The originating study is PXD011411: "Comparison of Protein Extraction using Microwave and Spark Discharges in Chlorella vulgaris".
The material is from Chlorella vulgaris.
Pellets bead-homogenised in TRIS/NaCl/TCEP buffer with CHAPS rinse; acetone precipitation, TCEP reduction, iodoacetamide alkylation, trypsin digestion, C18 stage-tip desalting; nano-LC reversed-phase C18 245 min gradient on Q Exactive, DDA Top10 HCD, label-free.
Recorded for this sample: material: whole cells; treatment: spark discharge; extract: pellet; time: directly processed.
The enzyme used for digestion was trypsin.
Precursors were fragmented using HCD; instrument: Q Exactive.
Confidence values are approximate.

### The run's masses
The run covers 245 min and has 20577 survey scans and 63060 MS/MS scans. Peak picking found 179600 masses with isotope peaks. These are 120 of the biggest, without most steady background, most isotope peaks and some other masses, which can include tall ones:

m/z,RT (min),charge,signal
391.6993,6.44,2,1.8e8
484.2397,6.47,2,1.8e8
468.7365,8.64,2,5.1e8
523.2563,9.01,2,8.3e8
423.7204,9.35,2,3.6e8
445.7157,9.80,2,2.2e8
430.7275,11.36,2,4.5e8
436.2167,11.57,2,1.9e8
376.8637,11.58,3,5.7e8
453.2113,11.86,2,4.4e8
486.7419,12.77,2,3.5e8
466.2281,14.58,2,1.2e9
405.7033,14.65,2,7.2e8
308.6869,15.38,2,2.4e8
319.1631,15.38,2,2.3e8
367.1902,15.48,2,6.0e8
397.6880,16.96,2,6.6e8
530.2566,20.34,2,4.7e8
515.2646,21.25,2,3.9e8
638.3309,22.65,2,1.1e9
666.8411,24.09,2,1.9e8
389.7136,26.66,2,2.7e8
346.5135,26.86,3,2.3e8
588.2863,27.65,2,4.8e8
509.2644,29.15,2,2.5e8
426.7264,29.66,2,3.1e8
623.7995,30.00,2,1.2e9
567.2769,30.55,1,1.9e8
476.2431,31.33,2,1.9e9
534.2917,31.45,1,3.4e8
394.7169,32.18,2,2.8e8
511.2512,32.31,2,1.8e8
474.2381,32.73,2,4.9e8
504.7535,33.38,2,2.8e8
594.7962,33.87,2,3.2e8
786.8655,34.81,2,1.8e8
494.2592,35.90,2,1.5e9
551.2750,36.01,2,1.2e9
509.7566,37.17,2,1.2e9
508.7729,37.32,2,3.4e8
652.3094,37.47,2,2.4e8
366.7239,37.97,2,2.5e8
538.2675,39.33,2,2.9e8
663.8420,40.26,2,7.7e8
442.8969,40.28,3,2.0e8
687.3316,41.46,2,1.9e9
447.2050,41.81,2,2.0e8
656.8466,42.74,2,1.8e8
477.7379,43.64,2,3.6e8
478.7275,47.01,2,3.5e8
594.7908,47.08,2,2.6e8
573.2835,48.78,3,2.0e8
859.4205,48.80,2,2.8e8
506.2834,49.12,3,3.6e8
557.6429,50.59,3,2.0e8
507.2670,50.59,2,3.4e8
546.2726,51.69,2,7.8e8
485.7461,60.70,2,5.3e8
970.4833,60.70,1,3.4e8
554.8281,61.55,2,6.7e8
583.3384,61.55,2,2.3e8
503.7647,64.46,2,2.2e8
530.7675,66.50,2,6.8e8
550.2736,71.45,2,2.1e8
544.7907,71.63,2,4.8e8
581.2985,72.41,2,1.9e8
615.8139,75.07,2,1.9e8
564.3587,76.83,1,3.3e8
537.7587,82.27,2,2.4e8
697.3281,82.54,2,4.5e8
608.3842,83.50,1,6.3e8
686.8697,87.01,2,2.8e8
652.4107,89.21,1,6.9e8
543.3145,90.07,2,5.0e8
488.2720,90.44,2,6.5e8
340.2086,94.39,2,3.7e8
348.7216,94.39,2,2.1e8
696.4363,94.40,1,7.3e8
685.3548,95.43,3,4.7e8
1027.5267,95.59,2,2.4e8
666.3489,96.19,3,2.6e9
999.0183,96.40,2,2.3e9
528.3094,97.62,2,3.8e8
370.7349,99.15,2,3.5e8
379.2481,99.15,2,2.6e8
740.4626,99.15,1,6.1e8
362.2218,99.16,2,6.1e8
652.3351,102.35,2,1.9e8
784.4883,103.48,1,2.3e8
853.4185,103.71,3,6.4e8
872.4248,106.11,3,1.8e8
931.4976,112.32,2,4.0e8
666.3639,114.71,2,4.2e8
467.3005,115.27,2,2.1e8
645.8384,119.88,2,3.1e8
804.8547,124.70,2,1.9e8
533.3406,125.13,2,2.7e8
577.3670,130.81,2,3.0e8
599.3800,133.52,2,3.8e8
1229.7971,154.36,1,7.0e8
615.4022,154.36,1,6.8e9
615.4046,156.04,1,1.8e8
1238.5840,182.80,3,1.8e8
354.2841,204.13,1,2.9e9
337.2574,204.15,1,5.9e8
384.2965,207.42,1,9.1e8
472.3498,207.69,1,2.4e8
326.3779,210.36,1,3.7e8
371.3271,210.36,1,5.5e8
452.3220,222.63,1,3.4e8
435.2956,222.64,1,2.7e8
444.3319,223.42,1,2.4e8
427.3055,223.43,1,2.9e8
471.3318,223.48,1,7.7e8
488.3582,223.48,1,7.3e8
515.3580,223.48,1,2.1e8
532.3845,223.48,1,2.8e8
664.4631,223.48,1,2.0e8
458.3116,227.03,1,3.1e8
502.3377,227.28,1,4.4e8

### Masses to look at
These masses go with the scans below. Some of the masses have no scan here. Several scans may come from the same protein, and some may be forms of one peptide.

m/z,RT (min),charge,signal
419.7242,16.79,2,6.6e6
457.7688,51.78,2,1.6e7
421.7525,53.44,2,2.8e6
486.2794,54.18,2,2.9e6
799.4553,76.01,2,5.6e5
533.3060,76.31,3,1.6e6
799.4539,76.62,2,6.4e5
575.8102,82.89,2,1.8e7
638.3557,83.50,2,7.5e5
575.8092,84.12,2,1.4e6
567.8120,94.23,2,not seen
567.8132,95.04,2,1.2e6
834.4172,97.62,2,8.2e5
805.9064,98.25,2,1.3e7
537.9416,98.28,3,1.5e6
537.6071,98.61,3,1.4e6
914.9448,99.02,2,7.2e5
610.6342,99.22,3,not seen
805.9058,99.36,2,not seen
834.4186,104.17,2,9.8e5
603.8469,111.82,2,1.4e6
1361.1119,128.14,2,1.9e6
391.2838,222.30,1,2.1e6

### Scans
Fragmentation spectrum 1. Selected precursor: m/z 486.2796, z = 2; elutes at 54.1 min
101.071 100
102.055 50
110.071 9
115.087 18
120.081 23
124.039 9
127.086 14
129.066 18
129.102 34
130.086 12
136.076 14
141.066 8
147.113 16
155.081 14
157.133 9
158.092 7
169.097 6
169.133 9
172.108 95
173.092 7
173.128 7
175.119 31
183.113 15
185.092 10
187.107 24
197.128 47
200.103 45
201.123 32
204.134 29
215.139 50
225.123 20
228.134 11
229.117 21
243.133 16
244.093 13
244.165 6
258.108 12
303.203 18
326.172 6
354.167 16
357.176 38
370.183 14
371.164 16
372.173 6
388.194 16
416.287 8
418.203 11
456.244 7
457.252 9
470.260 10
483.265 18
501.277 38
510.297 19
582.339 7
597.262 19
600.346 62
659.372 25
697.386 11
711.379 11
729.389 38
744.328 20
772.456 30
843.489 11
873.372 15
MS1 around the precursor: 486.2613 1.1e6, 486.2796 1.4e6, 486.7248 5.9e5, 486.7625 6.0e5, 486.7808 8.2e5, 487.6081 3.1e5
Candidates, best first:
1) (cam)-AAINELVGK [85%]
Peak annotations: 101.071 a1 | 172.108 a2 | 102.055 imm(E) | 200.103 b2 | 357.176 INE internal | 129.102 y1-18 | 772.456 y7 | 204.134 y2 | 659.372 y6 | 187.107 y2-17 | 129.066 b1 | 303.203 y3 | 147.113 y1 | 130.086 y1-17 | 843.489 y8 | 470.260 INEL internal | 416.287 y4 | 456.244 NELV internal

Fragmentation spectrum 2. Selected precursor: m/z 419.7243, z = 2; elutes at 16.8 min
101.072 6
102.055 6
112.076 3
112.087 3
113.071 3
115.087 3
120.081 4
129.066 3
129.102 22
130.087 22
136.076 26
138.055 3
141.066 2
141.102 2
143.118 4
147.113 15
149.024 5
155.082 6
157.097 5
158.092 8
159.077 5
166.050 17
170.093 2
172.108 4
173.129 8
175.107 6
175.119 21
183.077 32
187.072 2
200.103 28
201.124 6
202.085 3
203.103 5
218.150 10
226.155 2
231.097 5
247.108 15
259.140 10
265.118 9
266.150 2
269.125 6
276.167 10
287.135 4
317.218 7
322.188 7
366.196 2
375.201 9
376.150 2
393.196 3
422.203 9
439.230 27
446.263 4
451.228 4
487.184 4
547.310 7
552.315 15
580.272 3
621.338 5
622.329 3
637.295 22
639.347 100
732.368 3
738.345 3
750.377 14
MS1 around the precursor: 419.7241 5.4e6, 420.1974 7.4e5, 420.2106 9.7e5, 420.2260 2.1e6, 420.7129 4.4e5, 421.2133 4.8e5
Candidates, best first:
1) AQSIYTR [99%]
Peak annotations: 639.347 y5 | 183.077 b2-17 | 200.103 b2 | 439.230 y3 | 136.076 imm(Y) | 175.119 y1 | 247.108 YT-18 internal | 552.315 y4 | 750.377 y6-17 | 276.167 y2 | 259.140 a3 | 375.201 y6-18^2 | 422.203 y3-17 | 265.118 YT internal | 173.129 SI-28 internal | 158.092 y1-17 | 269.125 b3-18 | 201.124 SI internal | 101.072 imm(Q) | 621.338 y5-18 | 287.135 b3 | 172.108 a2 | 112.087 imm(R-17)

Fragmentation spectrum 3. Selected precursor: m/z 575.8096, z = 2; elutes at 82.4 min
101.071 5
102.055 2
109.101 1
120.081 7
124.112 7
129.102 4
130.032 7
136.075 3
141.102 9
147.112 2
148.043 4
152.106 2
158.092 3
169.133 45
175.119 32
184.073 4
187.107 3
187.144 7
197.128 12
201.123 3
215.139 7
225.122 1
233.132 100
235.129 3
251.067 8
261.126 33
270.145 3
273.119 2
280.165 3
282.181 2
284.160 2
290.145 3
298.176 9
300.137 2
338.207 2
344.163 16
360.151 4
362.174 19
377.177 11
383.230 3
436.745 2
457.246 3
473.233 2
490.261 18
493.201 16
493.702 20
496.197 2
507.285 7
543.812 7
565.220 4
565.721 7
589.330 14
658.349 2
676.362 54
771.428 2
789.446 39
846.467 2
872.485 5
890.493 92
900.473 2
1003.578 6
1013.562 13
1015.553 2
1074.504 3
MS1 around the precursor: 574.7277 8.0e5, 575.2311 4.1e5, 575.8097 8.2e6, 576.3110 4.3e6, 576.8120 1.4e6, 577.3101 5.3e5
Candidates, best first:
1) M(ox)ITLSVLSDR [99%]
Peak annotations: 233.132 a2 | 890.493 y8 | 676.362 y6 | 789.446 y7 | 261.126 b2 | 175.119 y1 | 362.174 b3 | 490.261 y4 | 344.163 b3-18 | 589.330 y5 | 197.128 b2-64 | 377.177 y3 | 298.176 b3-64 | 187.144 IT-28 internal | 543.812 parent-64^2 | 215.139 IT internal | 1003.578 y9 | 872.485 y8-18 | 360.151 y3-17 | 158.092 y1-17 | 290.145 y2 | 457.246 b4-18 | 187.107 SV internal | 201.123 LS internal | 473.233 y4-17 | 771.428 y7-18 | 273.119 y2-17 | 658.349 y6-18 | 436.745 y8-18^2

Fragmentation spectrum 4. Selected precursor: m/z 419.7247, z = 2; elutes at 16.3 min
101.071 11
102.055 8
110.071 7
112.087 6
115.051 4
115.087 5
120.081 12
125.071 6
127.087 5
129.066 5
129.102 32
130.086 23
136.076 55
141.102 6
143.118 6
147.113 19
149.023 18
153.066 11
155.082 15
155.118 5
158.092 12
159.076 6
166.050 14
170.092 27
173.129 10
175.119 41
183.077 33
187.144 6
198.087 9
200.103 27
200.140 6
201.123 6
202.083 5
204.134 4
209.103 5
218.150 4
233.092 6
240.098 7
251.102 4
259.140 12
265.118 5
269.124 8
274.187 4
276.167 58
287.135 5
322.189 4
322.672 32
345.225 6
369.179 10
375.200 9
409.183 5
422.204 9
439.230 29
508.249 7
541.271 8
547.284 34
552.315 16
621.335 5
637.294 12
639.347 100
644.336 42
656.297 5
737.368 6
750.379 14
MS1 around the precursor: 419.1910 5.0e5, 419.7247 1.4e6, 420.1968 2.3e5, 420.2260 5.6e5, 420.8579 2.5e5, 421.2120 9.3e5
The same precursor as scan 2. Shared peaks include scan 2's b2, b3, y1, y2, y3, y4 and y5.
Candidates, best first:
1) AQSIYTR [99%]
Peak annotations: 639.347 y5 | 276.167 y2 | 136.076 imm(Y) | 175.119 y1 | 183.077 b2-17 | 439.230 y3 | 200.103 b2 | 552.315 y4 | 750.379 y6-17 | 158.092 y1-17 | 259.140 a3 | 101.071 imm(Q) | 173.129 SI-28 internal | 375.200 y6-18^2 | 422.204 y3-17 | 269.124 b3-18 | 112.087 imm(R-17) | 201.123 SI internal | 287.135 b3 | 265.118 YT internal | 621.335 y5-18

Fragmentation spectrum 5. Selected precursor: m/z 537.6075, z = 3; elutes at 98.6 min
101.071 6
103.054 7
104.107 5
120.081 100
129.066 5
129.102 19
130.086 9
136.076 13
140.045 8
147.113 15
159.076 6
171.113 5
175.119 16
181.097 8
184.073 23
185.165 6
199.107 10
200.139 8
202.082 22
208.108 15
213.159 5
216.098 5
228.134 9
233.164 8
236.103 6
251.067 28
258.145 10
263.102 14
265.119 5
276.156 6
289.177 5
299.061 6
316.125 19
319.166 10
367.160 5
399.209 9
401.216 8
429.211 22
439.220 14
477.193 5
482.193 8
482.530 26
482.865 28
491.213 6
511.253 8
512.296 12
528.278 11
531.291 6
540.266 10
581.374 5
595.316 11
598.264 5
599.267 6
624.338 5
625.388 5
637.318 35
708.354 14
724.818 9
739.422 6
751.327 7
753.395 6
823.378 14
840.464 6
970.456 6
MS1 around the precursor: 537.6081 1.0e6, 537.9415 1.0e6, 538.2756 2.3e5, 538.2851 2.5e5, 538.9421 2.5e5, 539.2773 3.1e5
Candidates, best first:
1) SNNLVLFDAPTYEK [99%]
Peak annotations: 120.081 imm(F) | 637.318 y5 | 184.073 b2-18 | 202.082 b2 | 429.211 b4 | 316.125 b3 | 129.102 y1-18 | 147.113 y1 | 823.378 y7 | 708.354 y6 | 439.220 y3 | 263.102 FD internal | 136.076 imm(Y) | 528.278 b5 | 319.166 y5^2 | 540.266 y4 | 258.145 y2-18 | 199.107 PT internal | 228.134 NL internal | 130.086 y1-17 | 511.253 b5-17 | 181.097 PT-18 internal | 401.216 a4 | 200.139 NL-28 internal | 491.213 PTYE internal | 185.165 LV-28 internal | 753.395 y13-18^2 | 276.156 y2 | 970.456 y8 | 213.159 LV internal | 265.119 TY internal | 171.113 PT-28 internal | 624.338 b6-17

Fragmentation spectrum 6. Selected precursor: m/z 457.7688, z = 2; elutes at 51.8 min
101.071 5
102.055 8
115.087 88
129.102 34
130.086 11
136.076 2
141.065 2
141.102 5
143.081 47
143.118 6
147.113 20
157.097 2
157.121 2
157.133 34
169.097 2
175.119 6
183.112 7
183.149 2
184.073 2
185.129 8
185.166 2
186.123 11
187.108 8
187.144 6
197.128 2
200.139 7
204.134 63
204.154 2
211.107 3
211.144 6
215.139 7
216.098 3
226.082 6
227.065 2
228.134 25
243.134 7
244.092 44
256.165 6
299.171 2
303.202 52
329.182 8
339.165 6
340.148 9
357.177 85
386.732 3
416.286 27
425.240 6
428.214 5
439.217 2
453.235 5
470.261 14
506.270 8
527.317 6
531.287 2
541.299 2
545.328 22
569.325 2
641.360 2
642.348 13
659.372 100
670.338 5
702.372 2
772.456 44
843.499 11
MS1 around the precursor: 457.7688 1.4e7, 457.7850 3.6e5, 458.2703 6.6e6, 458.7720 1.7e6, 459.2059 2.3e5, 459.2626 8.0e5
Relative to scan 1, the neutral mass is about 57.02 Da lighter. Recurring here: scan 1's y1, y2, y3, y4, y6, y7 and y8. Moved by the same mass: that scan's b2 to 143.081.
Candidates, best first:
1) AAINELVGK [99%]
Peak annotations: 659.372 y6 | 115.087 a2 | 357.177 INE internal | 204.134 y2 | 303.202 y3 | 143.081 b2 | 244.092 NE internal | 772.456 y7 | 129.102 y1-18 | 157.133 AI-28 internal | 416.286 y4 | 228.134 IN internal | 545.328 y5 | 147.113 y1 | 470.261 INEL internal | 642.348 y6-17 | 186.123 y2-18 | 843.499 y8 | 130.086 y1-17 | 102.055 imm(E) | 185.129 AI internal | 187.108 y2-17 | 200.139 IN-28 internal | 215.139 EL-28 internal | 243.134 EL internal | 527.317 y5-18 | 256.165 b3 | 226.082 NE-18 internal | 339.165 INE-18 internal | 428.214 AINE internal | 216.098 NE-28 internal | 386.732 y7^2 | 157.097 VG internal | 299.171 AIN internal | 641.360 y6-18

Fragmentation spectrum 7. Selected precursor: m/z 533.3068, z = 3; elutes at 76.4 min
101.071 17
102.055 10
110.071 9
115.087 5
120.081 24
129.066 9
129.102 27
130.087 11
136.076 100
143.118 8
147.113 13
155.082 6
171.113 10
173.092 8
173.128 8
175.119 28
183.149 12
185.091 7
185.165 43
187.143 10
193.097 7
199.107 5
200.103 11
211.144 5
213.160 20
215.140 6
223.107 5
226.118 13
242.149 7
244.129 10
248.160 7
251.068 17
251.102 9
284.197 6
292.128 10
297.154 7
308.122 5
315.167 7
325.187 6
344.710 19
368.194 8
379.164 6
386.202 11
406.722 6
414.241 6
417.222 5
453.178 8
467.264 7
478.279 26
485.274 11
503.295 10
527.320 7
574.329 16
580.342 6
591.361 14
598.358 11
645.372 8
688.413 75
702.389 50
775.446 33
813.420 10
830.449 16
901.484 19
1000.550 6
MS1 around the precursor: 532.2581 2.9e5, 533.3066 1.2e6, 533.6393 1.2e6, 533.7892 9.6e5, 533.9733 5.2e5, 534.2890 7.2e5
Candidates, best first:
1) IVAATAAVAQGAANTLR [99%]
Peak annotations: 702.389 y7 | 185.165 a2 | 175.119 y1 | 213.160 b2 | 901.484 y9 | 101.071 imm(Q) | 830.449 y8 | 574.329 y5 | 226.118 AAT-18 internal | 200.103 GAA internal | 598.358 b7 | 244.129 AAT internal | 813.420 y8-17 | 503.295 y4 | 645.372 y6 | 527.320 b6 | 315.167 AATA internal | 242.149 VAA internal | 580.342 b7-18 | 406.722 y8-18^2 | 284.197 b3 | 1000.550 y10
Further peaks fit a co-eluting peptide: AGYSPIGFVR, charge 2, m/z 533.79; its peaks: 129.066 b2 | 292.128 b3 | 379.164 b4 | 478.279 y4 | 591.361 y5 | 688.413 y6 | 775.446 y7

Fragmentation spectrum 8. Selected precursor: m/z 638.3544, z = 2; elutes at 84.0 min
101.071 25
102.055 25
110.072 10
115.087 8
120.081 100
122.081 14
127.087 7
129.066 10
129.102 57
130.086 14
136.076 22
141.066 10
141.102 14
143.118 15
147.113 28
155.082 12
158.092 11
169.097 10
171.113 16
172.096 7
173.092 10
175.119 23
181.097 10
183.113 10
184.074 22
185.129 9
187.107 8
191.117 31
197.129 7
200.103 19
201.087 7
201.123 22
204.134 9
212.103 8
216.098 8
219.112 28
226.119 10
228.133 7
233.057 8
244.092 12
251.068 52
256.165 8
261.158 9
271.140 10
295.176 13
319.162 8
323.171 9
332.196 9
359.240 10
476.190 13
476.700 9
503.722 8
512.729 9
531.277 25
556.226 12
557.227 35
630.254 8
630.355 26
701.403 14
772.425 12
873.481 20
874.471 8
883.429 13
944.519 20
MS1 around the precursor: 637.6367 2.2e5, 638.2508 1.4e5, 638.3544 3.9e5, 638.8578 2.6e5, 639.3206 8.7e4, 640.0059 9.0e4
Candidates, best first:
1) AFIATAAGVDIAR [99%]
Peak annotations: 120.081 imm(F) | 191.117 a2 | 219.112 b2 | 630.355 y6 | 175.119 y1 | 873.481 y9 | 944.519 y10 | 200.103 AAG internal | 772.425 y8 | 158.092 y1-17 | 359.240 y3 | 332.196 b3 | 228.133 AGV internal

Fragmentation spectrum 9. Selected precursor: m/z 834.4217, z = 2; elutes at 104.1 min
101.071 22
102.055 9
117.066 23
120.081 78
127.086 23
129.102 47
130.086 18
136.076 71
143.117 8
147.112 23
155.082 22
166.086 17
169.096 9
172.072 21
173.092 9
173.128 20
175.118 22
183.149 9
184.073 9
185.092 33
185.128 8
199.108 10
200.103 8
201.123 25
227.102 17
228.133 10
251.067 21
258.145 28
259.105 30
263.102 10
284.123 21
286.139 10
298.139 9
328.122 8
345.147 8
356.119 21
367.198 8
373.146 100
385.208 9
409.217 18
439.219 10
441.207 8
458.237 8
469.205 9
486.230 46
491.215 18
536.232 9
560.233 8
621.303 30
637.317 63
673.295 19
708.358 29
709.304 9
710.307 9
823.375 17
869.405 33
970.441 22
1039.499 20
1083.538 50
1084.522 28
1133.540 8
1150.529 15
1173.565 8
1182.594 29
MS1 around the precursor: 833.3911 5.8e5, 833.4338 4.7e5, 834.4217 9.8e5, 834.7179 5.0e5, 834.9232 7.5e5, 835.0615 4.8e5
Against scan 5, the neutral mass is about 57.03 Da heavier. The peaks in common include scan 5's y1, y3, y5, y6, y7 and y8. Moved by the same mass: that scan's b2 to 259.105, b3 to 373.146, b4 to 486.230.
Candidates, best first:
1) (cam)-SNNLVLFDAPTYEK [70%]
Peak annotations: 373.146 b3 | 120.081 imm(F) | 136.076 imm(Y) | 637.317 y5 | 1083.538 y9 | 129.102 y1-18 | 486.230 b4 | 259.105 b2 | 1182.594 y10 | 708.358 y6 | 258.145 y2-18 | 117.066 a1 | 147.112 y1 | 970.441 y8 | 356.119 b3-17 | 284.123 DAP internal | 130.086 y1-17 | 491.215 PTYE internal | 823.375 y7 | 199.108 PT internal | 228.133 NL internal | 439.219 y3 | 263.102 FD internal | 102.055 imm(E) | 469.205 b4-17 | 169.096 AP internal | 458.237 a4 | 345.147 a3

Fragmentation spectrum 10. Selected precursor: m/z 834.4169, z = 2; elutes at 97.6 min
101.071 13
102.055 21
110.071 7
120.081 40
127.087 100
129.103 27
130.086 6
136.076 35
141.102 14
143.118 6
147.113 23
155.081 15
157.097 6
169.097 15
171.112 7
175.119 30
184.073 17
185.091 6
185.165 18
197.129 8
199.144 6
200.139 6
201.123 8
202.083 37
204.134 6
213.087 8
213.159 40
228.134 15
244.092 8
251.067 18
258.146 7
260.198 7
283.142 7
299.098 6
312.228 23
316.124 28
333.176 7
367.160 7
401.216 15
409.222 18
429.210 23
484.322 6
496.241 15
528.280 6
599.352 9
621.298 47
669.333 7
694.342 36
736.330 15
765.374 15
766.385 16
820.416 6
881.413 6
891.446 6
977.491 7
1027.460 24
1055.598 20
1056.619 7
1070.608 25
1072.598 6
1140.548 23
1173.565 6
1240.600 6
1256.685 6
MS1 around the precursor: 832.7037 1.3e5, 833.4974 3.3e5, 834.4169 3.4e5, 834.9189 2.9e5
Against scan 5, this peptide measures about 57.02 Da heavier. The peaks in common include that scan's b2, b3, b4, b5 and y1. Moved by the same mass: scan 5's y2 to 333.176, y3 to 496.241, y5 to 694.342, y6 to 765.374, y8 to 1027.460.
Candidates, best first:
1) SNNLVLFDAPTYE(cam)K [75%]
Peak annotations: 120.081 imm(F) | 202.083 b2 | 694.342 y5 | 136.076 imm(Y) | 316.124 b3 | 129.103 y1-18 | 1027.460 y8 | 429.210 b4 | 1140.548 y9 | 147.113 y1 | 184.073 b2-18 | 401.216 a4 | 496.241 y3 | 765.374 y6 | 333.176 y2 | 299.098 b3-17 | 130.086 y1-17 | 528.280 b5

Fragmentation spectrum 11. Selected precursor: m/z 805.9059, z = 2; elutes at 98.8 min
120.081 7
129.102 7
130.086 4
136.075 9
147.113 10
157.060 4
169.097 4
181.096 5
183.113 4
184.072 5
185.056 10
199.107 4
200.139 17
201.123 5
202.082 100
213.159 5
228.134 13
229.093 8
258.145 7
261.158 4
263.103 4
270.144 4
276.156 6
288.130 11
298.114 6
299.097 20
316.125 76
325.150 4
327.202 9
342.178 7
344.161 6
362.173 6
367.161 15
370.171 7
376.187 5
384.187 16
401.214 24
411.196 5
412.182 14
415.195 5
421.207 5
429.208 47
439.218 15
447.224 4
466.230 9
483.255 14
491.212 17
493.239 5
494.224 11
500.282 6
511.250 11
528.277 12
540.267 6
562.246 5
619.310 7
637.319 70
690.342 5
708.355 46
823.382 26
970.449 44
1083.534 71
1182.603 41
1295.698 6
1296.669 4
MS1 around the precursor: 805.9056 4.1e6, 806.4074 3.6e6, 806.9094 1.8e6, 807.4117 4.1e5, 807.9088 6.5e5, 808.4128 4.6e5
Same neutral mass as scan 5, in a different charge state and at about the same time. Recurring here: that scan's y1, y2, y3, y4, y5, y6, y7 and y8.
Candidates, best first:
1) SNNLVLFDAPTYEK [99%]
Peak annotations: 202.082 b2 | 316.125 b3 | 1083.534 y9 | 637.319 y5 | 429.208 b4 | 708.355 y6 | 970.449 y8 | 1182.603 y10 | 823.382 y7 | 401.214 a4 | 299.097 b3-17 | 200.139 NL-28 internal | 491.212 PTYE internal | 439.218 y3 | 412.182 b4-17 | 228.134 NL internal | 528.277 b5 | 288.130 a3 | 511.250 b5-17 | 185.056 b2-17 | 147.113 y1 | 136.075 imm(Y) | 327.202 NLV internal | 229.093 NN internal | 258.145 y2-18 | 619.310 y5-18 | 120.081 imm(F) | 342.178 NNL internal | 129.102 y1-18 | 276.156 y2 | 540.267 y4 | 500.282 a5 | 344.161 PTY-18 internal | 1295.698 y11 | 298.114 b3-18 | 362.173 PTY internal | 184.072 b2-18 | 181.096 PT-18 internal | 213.159 LV internal | 376.187 LFD internal | 411.196 b4-18 | 421.207 y3-18 | 690.342 y6-18 | 199.107 PT internal | 169.097 AP internal | 270.144 APT internal | 261.158 LF internal | 447.224 LFDA internal | 263.103 FD internal | 130.086 y1-17

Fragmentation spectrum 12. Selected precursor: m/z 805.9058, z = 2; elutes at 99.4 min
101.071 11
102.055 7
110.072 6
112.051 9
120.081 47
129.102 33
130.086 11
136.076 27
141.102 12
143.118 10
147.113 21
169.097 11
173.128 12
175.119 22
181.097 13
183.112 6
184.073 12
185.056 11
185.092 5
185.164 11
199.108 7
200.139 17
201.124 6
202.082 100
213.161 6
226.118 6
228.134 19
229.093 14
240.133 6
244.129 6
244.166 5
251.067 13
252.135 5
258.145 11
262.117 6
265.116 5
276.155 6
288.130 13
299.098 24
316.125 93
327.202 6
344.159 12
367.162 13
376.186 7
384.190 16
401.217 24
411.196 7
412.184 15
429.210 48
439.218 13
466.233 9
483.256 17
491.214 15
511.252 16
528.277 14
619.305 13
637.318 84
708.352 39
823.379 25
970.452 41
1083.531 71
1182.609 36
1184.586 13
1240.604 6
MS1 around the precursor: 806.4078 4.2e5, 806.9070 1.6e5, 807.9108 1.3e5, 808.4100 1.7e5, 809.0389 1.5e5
Same precursor as scan 11. Shared peaks include that scan's y2, y3, y5, y6, y7, y8, y9 and y10.
Candidates, best first:
1) SNNLVLFDAPTYEK [99%]
Peak annotations: 202.082 b2 | 316.125 b3 | 637.318 y5 | 1083.531 y9 | 429.210 b4 | 120.081 imm(F) | 970.452 y8 | 708.352 y6 | 1182.609 y10 | 129.102 y1-18 | 136.076 imm(Y) | 823.379 y7 | 401.217 a4 | 299.098 b3-17 | 147.113 y1 | 228.134 NL internal | 200.139 NL-28 internal | 511.252 b5-17 | 491.214 PTYE internal | 412.184 b4-17 | 229.093 NN internal | 528.277 b5 | 181.097 PT-18 internal | 288.130 a3 | 439.218 y3 | 619.305 y5-18 | 141.102 AP-28 internal | 184.073 b2-18 | 169.097 AP internal | 258.145 y2-18 | 130.086 y1-17 | 185.056 b2-17 | 185.164 LV-28 internal | 376.186 LFD internal | 102.055 imm(E) | 411.196 b4-18 | 199.108 PT internal | 213.161 LV internal | 327.202 NLV internal | 276.155 y2 | 265.116 TY internal

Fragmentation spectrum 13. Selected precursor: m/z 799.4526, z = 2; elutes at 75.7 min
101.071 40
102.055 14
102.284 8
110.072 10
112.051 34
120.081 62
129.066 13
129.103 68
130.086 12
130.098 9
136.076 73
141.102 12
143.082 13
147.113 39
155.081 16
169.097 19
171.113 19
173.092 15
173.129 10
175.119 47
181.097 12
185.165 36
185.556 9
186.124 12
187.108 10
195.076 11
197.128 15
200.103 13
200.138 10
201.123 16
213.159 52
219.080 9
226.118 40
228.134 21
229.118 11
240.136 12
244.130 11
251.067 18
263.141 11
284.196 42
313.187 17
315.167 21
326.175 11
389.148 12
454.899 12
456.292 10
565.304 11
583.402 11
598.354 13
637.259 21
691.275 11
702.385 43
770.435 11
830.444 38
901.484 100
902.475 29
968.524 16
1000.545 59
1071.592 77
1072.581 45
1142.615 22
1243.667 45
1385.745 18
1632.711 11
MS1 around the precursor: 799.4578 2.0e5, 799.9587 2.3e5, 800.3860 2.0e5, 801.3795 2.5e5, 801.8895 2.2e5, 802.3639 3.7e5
Same neutral mass as scan 7, in a different charge state. Recurring here: scan 7's b2, b3, b7, y1, y7, y8, y9 and y10.
Candidates, best first:
1) IVAATAAVAQGAANTLR [99%]
Peak annotations: 901.484 y9 | 1071.592 y11 | 1000.545 y10 | 213.159 b2 | 175.119 y1 | 1243.667 y13 | 702.385 y7 | 284.196 b3 | 101.071 imm(Q) | 226.118 AAT-18 internal | 830.444 y8 | 185.165 a2 | 1142.615 y12 | 315.167 AATA internal | 1385.745 y15 | 313.187 AAVA internal | 598.354 b7 | 200.103 GAA internal | 244.130 AAT internal

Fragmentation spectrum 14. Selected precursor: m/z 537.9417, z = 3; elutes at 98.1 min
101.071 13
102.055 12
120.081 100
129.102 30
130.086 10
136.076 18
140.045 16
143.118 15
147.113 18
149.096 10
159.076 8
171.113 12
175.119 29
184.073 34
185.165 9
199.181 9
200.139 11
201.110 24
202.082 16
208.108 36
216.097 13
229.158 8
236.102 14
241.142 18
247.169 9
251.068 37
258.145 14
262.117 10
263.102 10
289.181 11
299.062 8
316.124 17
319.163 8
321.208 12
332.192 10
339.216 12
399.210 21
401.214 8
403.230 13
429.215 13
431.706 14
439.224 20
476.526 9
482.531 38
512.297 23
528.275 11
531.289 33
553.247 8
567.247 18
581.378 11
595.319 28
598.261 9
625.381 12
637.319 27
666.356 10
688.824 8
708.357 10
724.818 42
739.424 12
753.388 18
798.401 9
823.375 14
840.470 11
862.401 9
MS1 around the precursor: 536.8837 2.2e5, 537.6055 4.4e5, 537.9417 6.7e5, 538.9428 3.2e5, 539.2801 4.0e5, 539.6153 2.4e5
Candidates, best first:
1) SNNLVLFDAPTYEK picked at isotope +1 [99%]
Peak annotations: 120.081 imm(F) | 184.073 b2-18 | 129.102 y1-18 | 637.319 y5 | 439.224 y3 | 753.388 y13-18^2 | 147.113 y1 | 136.076 imm(Y) | 316.124 b3 | 202.082 b2 | 823.375 y7 | 258.145 y2-18 | 429.215 b4 | 102.055 imm(E) | 528.275 b5 | 130.086 y1-17 | 708.357 y6 | 401.214 a4 | 319.163 y5^2

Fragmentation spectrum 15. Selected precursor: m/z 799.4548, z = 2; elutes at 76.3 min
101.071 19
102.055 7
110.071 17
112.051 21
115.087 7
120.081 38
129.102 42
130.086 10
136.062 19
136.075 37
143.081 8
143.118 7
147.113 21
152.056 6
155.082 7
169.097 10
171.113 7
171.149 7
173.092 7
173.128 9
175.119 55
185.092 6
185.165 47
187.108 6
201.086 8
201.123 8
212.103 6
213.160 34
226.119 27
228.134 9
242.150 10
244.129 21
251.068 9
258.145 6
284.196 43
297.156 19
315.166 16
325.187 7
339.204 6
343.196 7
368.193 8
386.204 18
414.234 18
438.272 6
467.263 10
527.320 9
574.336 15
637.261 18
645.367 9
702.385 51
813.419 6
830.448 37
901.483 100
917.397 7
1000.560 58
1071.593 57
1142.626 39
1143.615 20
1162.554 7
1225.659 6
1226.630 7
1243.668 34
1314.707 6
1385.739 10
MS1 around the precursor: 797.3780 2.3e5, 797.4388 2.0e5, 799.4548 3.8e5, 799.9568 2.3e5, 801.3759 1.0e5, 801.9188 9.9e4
The same neutral mass as scan 7, in a different charge state and at about the same time. Recurring here: scan 7's b6, y1, y5, y6, y7, y8, y9 and y10.
Candidates, best first:
1) IVAATAAVAQGAANTLR [99%]
Peak annotations: 901.483 y9 | 1000.560 y10 | 1071.593 y11 | 175.119 y1 | 702.385 y7 | 185.165 a2 | 284.196 b3 | 1142.626 y12 | 830.448 y8 | 213.160 b2 | 1243.668 y13 | 226.119 AAT-18 internal | 244.129 AAT internal | 101.071 imm(Q) | 315.166 AATA internal | 574.336 y5 | 242.150 VAA internal | 1385.739 y15 | 527.320 b6 | 645.367 y6 | 143.081 AA internal | 171.113 VA internal | 173.092 AT internal | 155.082 AT-18 internal | 115.087 AA-28 internal | 1226.630 y13-17 | 143.118 VA-28 internal | 343.196 VAAT internal | 1225.659 y13-18 | 1314.707 y14 | 813.419 y8-17 | 438.272 b5-18

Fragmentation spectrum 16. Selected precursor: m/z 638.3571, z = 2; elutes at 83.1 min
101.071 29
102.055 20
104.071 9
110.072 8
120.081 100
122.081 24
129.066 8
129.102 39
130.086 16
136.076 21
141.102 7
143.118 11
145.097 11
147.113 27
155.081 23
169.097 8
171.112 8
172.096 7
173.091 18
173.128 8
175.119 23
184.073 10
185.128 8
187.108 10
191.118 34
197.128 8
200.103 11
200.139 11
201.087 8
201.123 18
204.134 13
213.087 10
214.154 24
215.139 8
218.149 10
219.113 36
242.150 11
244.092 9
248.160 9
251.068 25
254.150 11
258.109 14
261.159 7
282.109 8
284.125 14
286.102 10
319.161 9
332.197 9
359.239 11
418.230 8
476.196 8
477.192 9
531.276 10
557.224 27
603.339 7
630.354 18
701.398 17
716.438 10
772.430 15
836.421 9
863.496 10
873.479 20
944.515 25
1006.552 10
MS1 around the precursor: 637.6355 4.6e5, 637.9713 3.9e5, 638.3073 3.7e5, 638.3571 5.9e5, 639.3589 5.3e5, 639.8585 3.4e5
The same precursor as scan 8. Shared peaks include scan 8's b2, b3, y1, y3, y6, y8, y9 and y10.
Candidates, best first:
1) AFIATAAGVDIAR [99%]
Peak annotations: 120.081 imm(F) | 219.113 b2 | 191.118 a2 | 944.515 y10 | 175.119 y1 | 873.479 y9 | 630.354 y6 | 701.398 y7 | 772.430 y8 | 200.103 AAG internal | 359.239 y3 | 332.197 b3

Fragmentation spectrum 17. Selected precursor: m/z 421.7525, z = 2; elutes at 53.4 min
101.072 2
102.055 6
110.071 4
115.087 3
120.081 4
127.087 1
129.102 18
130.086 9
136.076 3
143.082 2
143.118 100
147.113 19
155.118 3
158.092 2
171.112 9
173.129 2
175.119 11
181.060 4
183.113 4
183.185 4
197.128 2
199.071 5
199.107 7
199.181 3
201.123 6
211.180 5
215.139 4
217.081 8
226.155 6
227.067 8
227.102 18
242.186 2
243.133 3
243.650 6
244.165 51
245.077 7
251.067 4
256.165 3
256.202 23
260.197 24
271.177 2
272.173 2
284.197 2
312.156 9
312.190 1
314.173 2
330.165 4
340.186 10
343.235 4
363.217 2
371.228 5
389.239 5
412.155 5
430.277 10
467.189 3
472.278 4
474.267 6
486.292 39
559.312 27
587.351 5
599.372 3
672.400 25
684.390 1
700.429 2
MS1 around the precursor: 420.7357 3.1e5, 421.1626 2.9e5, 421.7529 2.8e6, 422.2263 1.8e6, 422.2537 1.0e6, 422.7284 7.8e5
Candidates, best first:
1) (cam)-LLSEVPK [90%]
Peak annotations: 143.118 a1 | 244.165 y2 | 559.312 y5 | 672.400 y6 | 256.202 a2 | 147.113 y1 | 129.102 y1-18 | 171.112 b1 | 130.086 y1-17 | 312.156 LSE-18 internal | 217.081 SE internal | 226.155 y2-18 | 102.055 imm(E) | 201.123 LS internal | 371.228 b3 | 199.071 SE-18 internal | 343.235 y3 | 472.278 y4 | 183.113 LS-18 internal | 330.165 LSE internal | 284.197 b2 | 173.129 LS-28 internal | 197.128 VP internal

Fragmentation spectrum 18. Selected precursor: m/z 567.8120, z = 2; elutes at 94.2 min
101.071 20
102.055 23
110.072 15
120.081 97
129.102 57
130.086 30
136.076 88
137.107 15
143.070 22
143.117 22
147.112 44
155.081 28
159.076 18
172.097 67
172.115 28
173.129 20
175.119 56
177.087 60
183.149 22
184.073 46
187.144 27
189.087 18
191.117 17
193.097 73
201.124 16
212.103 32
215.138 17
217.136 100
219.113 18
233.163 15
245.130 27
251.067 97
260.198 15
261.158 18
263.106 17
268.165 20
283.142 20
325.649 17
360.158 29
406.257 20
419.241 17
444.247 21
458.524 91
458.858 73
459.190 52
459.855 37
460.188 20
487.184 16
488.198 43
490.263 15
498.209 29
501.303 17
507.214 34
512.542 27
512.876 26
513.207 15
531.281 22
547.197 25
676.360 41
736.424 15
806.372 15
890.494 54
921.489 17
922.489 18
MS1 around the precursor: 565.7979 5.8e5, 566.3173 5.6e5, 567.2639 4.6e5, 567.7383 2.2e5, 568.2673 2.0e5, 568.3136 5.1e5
Compared with scan 3, this peptide measures about 16.00 Da lighter. The peaks in common include that scan's y1, y4, y6 and y8. Moved by the same mass: scan 3's b2 to 245.130.
Candidates, best first:
1) MITLSVLSDR [90%]
Peak annotations: 217.136 a2 | 175.119 y1 | 890.494 y8 | 676.360 y6 | 245.130 b2 | 490.263 y4

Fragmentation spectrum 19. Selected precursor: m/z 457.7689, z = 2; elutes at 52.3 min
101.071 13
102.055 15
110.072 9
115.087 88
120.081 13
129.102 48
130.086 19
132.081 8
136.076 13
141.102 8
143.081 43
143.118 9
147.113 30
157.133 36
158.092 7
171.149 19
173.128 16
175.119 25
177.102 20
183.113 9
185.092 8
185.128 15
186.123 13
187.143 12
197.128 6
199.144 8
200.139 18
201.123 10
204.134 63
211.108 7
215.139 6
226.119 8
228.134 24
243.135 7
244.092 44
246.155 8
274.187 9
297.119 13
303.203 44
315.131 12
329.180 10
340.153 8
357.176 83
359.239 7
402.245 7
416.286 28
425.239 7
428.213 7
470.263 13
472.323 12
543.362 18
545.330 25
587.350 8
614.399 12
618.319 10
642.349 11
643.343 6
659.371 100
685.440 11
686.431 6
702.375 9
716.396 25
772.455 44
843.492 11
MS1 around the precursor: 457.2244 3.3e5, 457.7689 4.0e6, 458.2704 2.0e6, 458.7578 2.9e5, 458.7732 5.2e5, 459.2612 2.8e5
Same precursor as scan 6. The peaks in common include scan 6's y1, y2, y3, y4, y5, y6, y7 and y8.
Candidates, best first:
1) AAINELVGK [99%]
Peak annotations: 659.371 y6 | 115.087 a2 | 357.176 INE internal | 204.134 y2 | 129.102 y1-18 | 244.092 NE internal | 772.455 y7 | 303.203 y3 | 143.081 b2 | 157.133 AI-28 internal | 147.113 y1 | 416.286 y4 | 545.330 y5 | 228.134 IN internal | 130.086 y1-17 | 200.139 IN-28 internal | 185.128 AI internal | 102.055 imm(E) | 470.263 INEL internal | 186.123 y2-18 | 843.492 y8 | 642.349 y6-17 | 243.135 EL internal | 428.213 AINE internal | 215.139 EL-28 internal

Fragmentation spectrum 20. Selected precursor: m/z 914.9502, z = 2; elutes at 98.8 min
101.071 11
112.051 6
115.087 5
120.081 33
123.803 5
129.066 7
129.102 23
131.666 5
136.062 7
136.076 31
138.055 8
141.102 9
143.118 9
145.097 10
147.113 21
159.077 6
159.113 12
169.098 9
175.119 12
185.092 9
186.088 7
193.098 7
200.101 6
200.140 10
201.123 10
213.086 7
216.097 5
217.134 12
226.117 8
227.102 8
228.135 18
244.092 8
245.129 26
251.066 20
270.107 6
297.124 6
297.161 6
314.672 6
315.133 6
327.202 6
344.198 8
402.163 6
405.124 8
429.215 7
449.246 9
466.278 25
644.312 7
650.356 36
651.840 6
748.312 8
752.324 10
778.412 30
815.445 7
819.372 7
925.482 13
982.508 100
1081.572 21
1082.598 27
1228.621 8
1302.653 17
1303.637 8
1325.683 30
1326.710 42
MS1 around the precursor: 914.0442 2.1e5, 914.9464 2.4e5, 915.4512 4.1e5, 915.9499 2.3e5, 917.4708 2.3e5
Candidates, best first:
1) VSSDDPFVGFGAPSPPPR [90%]
Peak annotations: 982.508 y10 | 650.356 y6 | 120.081 imm(F) | 778.412 y8 | 1325.683 y13 | 466.278 y4 | 1081.572 y11 | 925.482 y9 | 175.119 y1 | 159.113 a2 | 169.098 b2-18 | 449.246 y4-17 | 344.198 PFV internal | 1228.621 y12 | 405.124 SSDD internal | 226.117 GAP internal | 748.312 b7

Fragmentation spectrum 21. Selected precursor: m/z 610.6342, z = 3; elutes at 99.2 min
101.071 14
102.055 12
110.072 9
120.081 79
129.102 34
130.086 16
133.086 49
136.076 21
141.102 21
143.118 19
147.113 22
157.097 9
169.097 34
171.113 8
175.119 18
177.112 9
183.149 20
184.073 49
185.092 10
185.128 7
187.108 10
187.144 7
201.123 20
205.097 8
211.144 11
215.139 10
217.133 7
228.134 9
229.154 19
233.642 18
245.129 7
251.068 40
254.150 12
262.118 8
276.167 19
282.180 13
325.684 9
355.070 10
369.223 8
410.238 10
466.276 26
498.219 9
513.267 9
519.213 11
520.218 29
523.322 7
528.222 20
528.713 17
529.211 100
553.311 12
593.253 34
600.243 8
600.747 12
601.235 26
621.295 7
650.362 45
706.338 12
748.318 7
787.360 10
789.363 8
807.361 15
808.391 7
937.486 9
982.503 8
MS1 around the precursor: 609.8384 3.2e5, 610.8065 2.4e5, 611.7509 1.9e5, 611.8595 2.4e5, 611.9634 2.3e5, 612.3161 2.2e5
Candidates, best first:
1) VSSDDPFVGFGAPSPPPR picked at isotope +1 [99%]
Peak annotations: 120.081 imm(F) | 650.362 y6 | 169.097 b2-18 | 466.276 y4 | 233.642 y4^2 | 175.119 y1 | 553.311 y5 | 187.108 b2 | 325.684 y6^2 | 982.503 y10 | 369.223 y3 | 262.118 GFG internal | 748.318 b7

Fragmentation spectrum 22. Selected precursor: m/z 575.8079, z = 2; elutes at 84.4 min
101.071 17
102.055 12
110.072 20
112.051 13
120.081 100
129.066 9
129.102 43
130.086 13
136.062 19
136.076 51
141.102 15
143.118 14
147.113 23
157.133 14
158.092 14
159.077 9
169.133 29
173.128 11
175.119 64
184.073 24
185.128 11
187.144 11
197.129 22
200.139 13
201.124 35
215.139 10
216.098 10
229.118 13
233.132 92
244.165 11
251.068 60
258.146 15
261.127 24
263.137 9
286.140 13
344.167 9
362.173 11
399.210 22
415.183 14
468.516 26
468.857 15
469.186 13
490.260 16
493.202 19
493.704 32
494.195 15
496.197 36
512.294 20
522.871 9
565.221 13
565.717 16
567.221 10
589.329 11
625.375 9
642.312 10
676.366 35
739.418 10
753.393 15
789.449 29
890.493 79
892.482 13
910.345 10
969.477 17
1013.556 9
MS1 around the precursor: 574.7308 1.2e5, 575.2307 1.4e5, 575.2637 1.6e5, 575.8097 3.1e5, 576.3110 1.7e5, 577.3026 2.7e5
The same precursor as scan 3, but 2 min later. The peaks in common include scan 3's b2, b3, y1, y4, y5, y6, y7 and y8.
Candidates, best first:
1) M(ox)ITLSVLSDR [99%]
Peak annotations: 233.132 a2 | 890.493 y8 | 175.119 y1 | 676.366 y6 | 789.449 y7 | 261.127 b2 | 197.129 b2-64 | 490.260 y4 | 158.092 y1-17 | 362.173 b3 | 589.329 y5 | 344.167 b3-18

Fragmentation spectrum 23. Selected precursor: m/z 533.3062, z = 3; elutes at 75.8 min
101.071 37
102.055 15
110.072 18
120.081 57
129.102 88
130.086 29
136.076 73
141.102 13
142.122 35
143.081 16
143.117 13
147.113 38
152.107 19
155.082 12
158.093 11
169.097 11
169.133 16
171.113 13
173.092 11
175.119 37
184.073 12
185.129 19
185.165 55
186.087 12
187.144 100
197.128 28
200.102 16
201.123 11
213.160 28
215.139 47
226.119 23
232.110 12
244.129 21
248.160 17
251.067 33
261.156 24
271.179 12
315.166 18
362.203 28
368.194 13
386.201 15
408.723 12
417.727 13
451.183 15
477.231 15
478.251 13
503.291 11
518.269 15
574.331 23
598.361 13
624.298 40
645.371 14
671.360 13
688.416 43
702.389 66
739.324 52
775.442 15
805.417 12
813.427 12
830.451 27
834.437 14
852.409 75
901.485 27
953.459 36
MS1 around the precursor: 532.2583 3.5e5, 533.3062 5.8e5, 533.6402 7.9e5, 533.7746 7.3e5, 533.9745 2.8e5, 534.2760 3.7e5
The same neutral mass as scan 15, in a different charge state and at about the same time. The peaks in common include scan 15's b2, y1, y5, y6, y7, y8 and y9.
Candidates, best first:
1) IVAATAAVAQGAANTLR [99%]
Peak annotations: 702.389 y7 | 185.165 a2 | 175.119 y1 | 101.071 imm(Q) | 213.160 b2 | 901.485 y9 | 830.451 y8 | 574.331 y5 | 645.371 y6 | 598.361 b7 | 813.427 y8-17 | 271.179 y2-17 | 503.291 y4 | 158.093 y1-17
Further peaks fit a co-eluting peptide: LTLDFDTNK, charge 2, m/z 533.77; its peaks: 147.113 y1 | 215.139 b2 | 261.156 y2 | 362.203 y3 | 477.231 y4 | 624.298 y5 | 739.324 y6 | 852.409 y7 | 953.459 y8

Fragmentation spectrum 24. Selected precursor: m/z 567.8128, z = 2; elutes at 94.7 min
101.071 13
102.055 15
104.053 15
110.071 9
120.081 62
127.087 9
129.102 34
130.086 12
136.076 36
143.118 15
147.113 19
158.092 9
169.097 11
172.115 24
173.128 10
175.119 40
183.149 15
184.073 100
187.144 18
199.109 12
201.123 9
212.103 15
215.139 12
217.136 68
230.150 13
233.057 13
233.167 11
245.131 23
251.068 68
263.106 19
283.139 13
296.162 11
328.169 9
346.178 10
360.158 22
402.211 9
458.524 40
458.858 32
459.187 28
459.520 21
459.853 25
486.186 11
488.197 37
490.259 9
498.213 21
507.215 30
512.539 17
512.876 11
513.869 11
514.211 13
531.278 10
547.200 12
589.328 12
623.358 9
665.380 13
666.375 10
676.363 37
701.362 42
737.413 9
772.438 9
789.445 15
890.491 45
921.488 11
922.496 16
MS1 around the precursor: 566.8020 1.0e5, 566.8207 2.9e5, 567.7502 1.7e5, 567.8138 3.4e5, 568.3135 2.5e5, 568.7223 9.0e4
Same precursor as scan 18. The peaks in common include that scan's b2, y1, y4, y6 and y8.
Candidates, best first:
1) MITLSVLSDR [99%]
Peak annotations: 217.136 a2 | 890.491 y8 | 175.119 y1 | 676.363 y6 | 245.131 b2 | 789.445 y7 | 104.053 imm(M) | 589.328 y5 | 346.178 b3 | 328.169 b3-18 | 490.259 y4 | 158.092 y1-17

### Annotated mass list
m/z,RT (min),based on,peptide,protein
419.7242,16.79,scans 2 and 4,AQSIYTR,40S ribosomal protein S25 (A0A9D4TU23)
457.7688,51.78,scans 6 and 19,AAINELVGK,40S ribosomal protein S25 (A0A9D4TU23)
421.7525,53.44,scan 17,(cam)-LLSEVPK,40S ribosomal protein S25 (A0A9D4TU23)
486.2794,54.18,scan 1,(cam)-AAINELVGK,40S ribosomal protein S25 (A0A9D4TU23)
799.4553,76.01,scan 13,IVAATAAVAQGAANTLR,Uncharacterized protein (A0A9D4TG27)
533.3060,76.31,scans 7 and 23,IVAATAAVAQGAANTLR,Uncharacterized protein (A0A9D4TG27)
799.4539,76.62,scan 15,IVAATAAVAQGAANTLR,Uncharacterized protein (A0A9D4TG27)
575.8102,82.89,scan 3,M(ox)ITLSVLSDR,40S ribosomal protein S25 (A0A9D4TU23)
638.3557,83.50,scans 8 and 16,AFIATAAGVDIAR,Uncharacterized protein (A0A9D4TG27)
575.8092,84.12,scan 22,M(ox)ITLSVLSDR,40S ribosomal protein S25 (A0A9D4TU23)
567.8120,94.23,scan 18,MITLSVLSDR,40S ribosomal protein S25 (A0A9D4TU23)
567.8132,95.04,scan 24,MITLSVLSDR,40S ribosomal protein S25 (A0A9D4TU23)
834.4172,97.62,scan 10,SNNLVLFDAPTYE(cam)K (uncertain),"40S ribosomal protein S25 (A0A9D4TU23), if the peptide is right"
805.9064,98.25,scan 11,SNNLVLFDAPTYEK,40S ribosomal protein S25 (A0A9D4TU23)
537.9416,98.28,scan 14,SNNLVLFDAPTYEK picked at isotope +1,40S ribosomal protein S25 (A0A9D4TU23)
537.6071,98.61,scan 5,SNNLVLFDAPTYEK,40S ribosomal protein S25 (A0A9D4TU23)
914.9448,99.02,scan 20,VSSDDPFVGFGAPSPPPR,ENTH domain-containing protein (A0A9D4TQS4)
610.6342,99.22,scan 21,VSSDDPFVGFGAPSPPPR picked at isotope +1,ENTH domain-containing protein (A0A9D4TQS4)
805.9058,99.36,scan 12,SNNLVLFDAPTYEK,40S ribosomal protein S25 (A0A9D4TU23)
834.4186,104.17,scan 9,(cam)-SNNLVLFDAPTYEK (uncertain),"40S ribosomal protein S25 (A0A9D4TU23), if the peptide is right"
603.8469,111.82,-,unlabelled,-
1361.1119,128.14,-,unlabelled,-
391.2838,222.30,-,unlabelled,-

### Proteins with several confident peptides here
- Scans 1, 2, 3, 4, 5, 6, 11, 12, 14, 17, 18, 19, 22 and 24: 5 peptides of 40S ribosomal protein S25 (D9Q98_002564, A0A9D4TU23). These scans cover residues 36-56, 59-68, 78-86 and 97-103 of its 107 residues. Scans 9 and 10 may belong here too.
- Scans 7, 8, 13, 15, 16 and 23: 2 peptides of Uncharacterized protein (D9Q98_008085, A0A9D4TG27). These scans cover residues 61-73 and 108-124 of its 833 residues.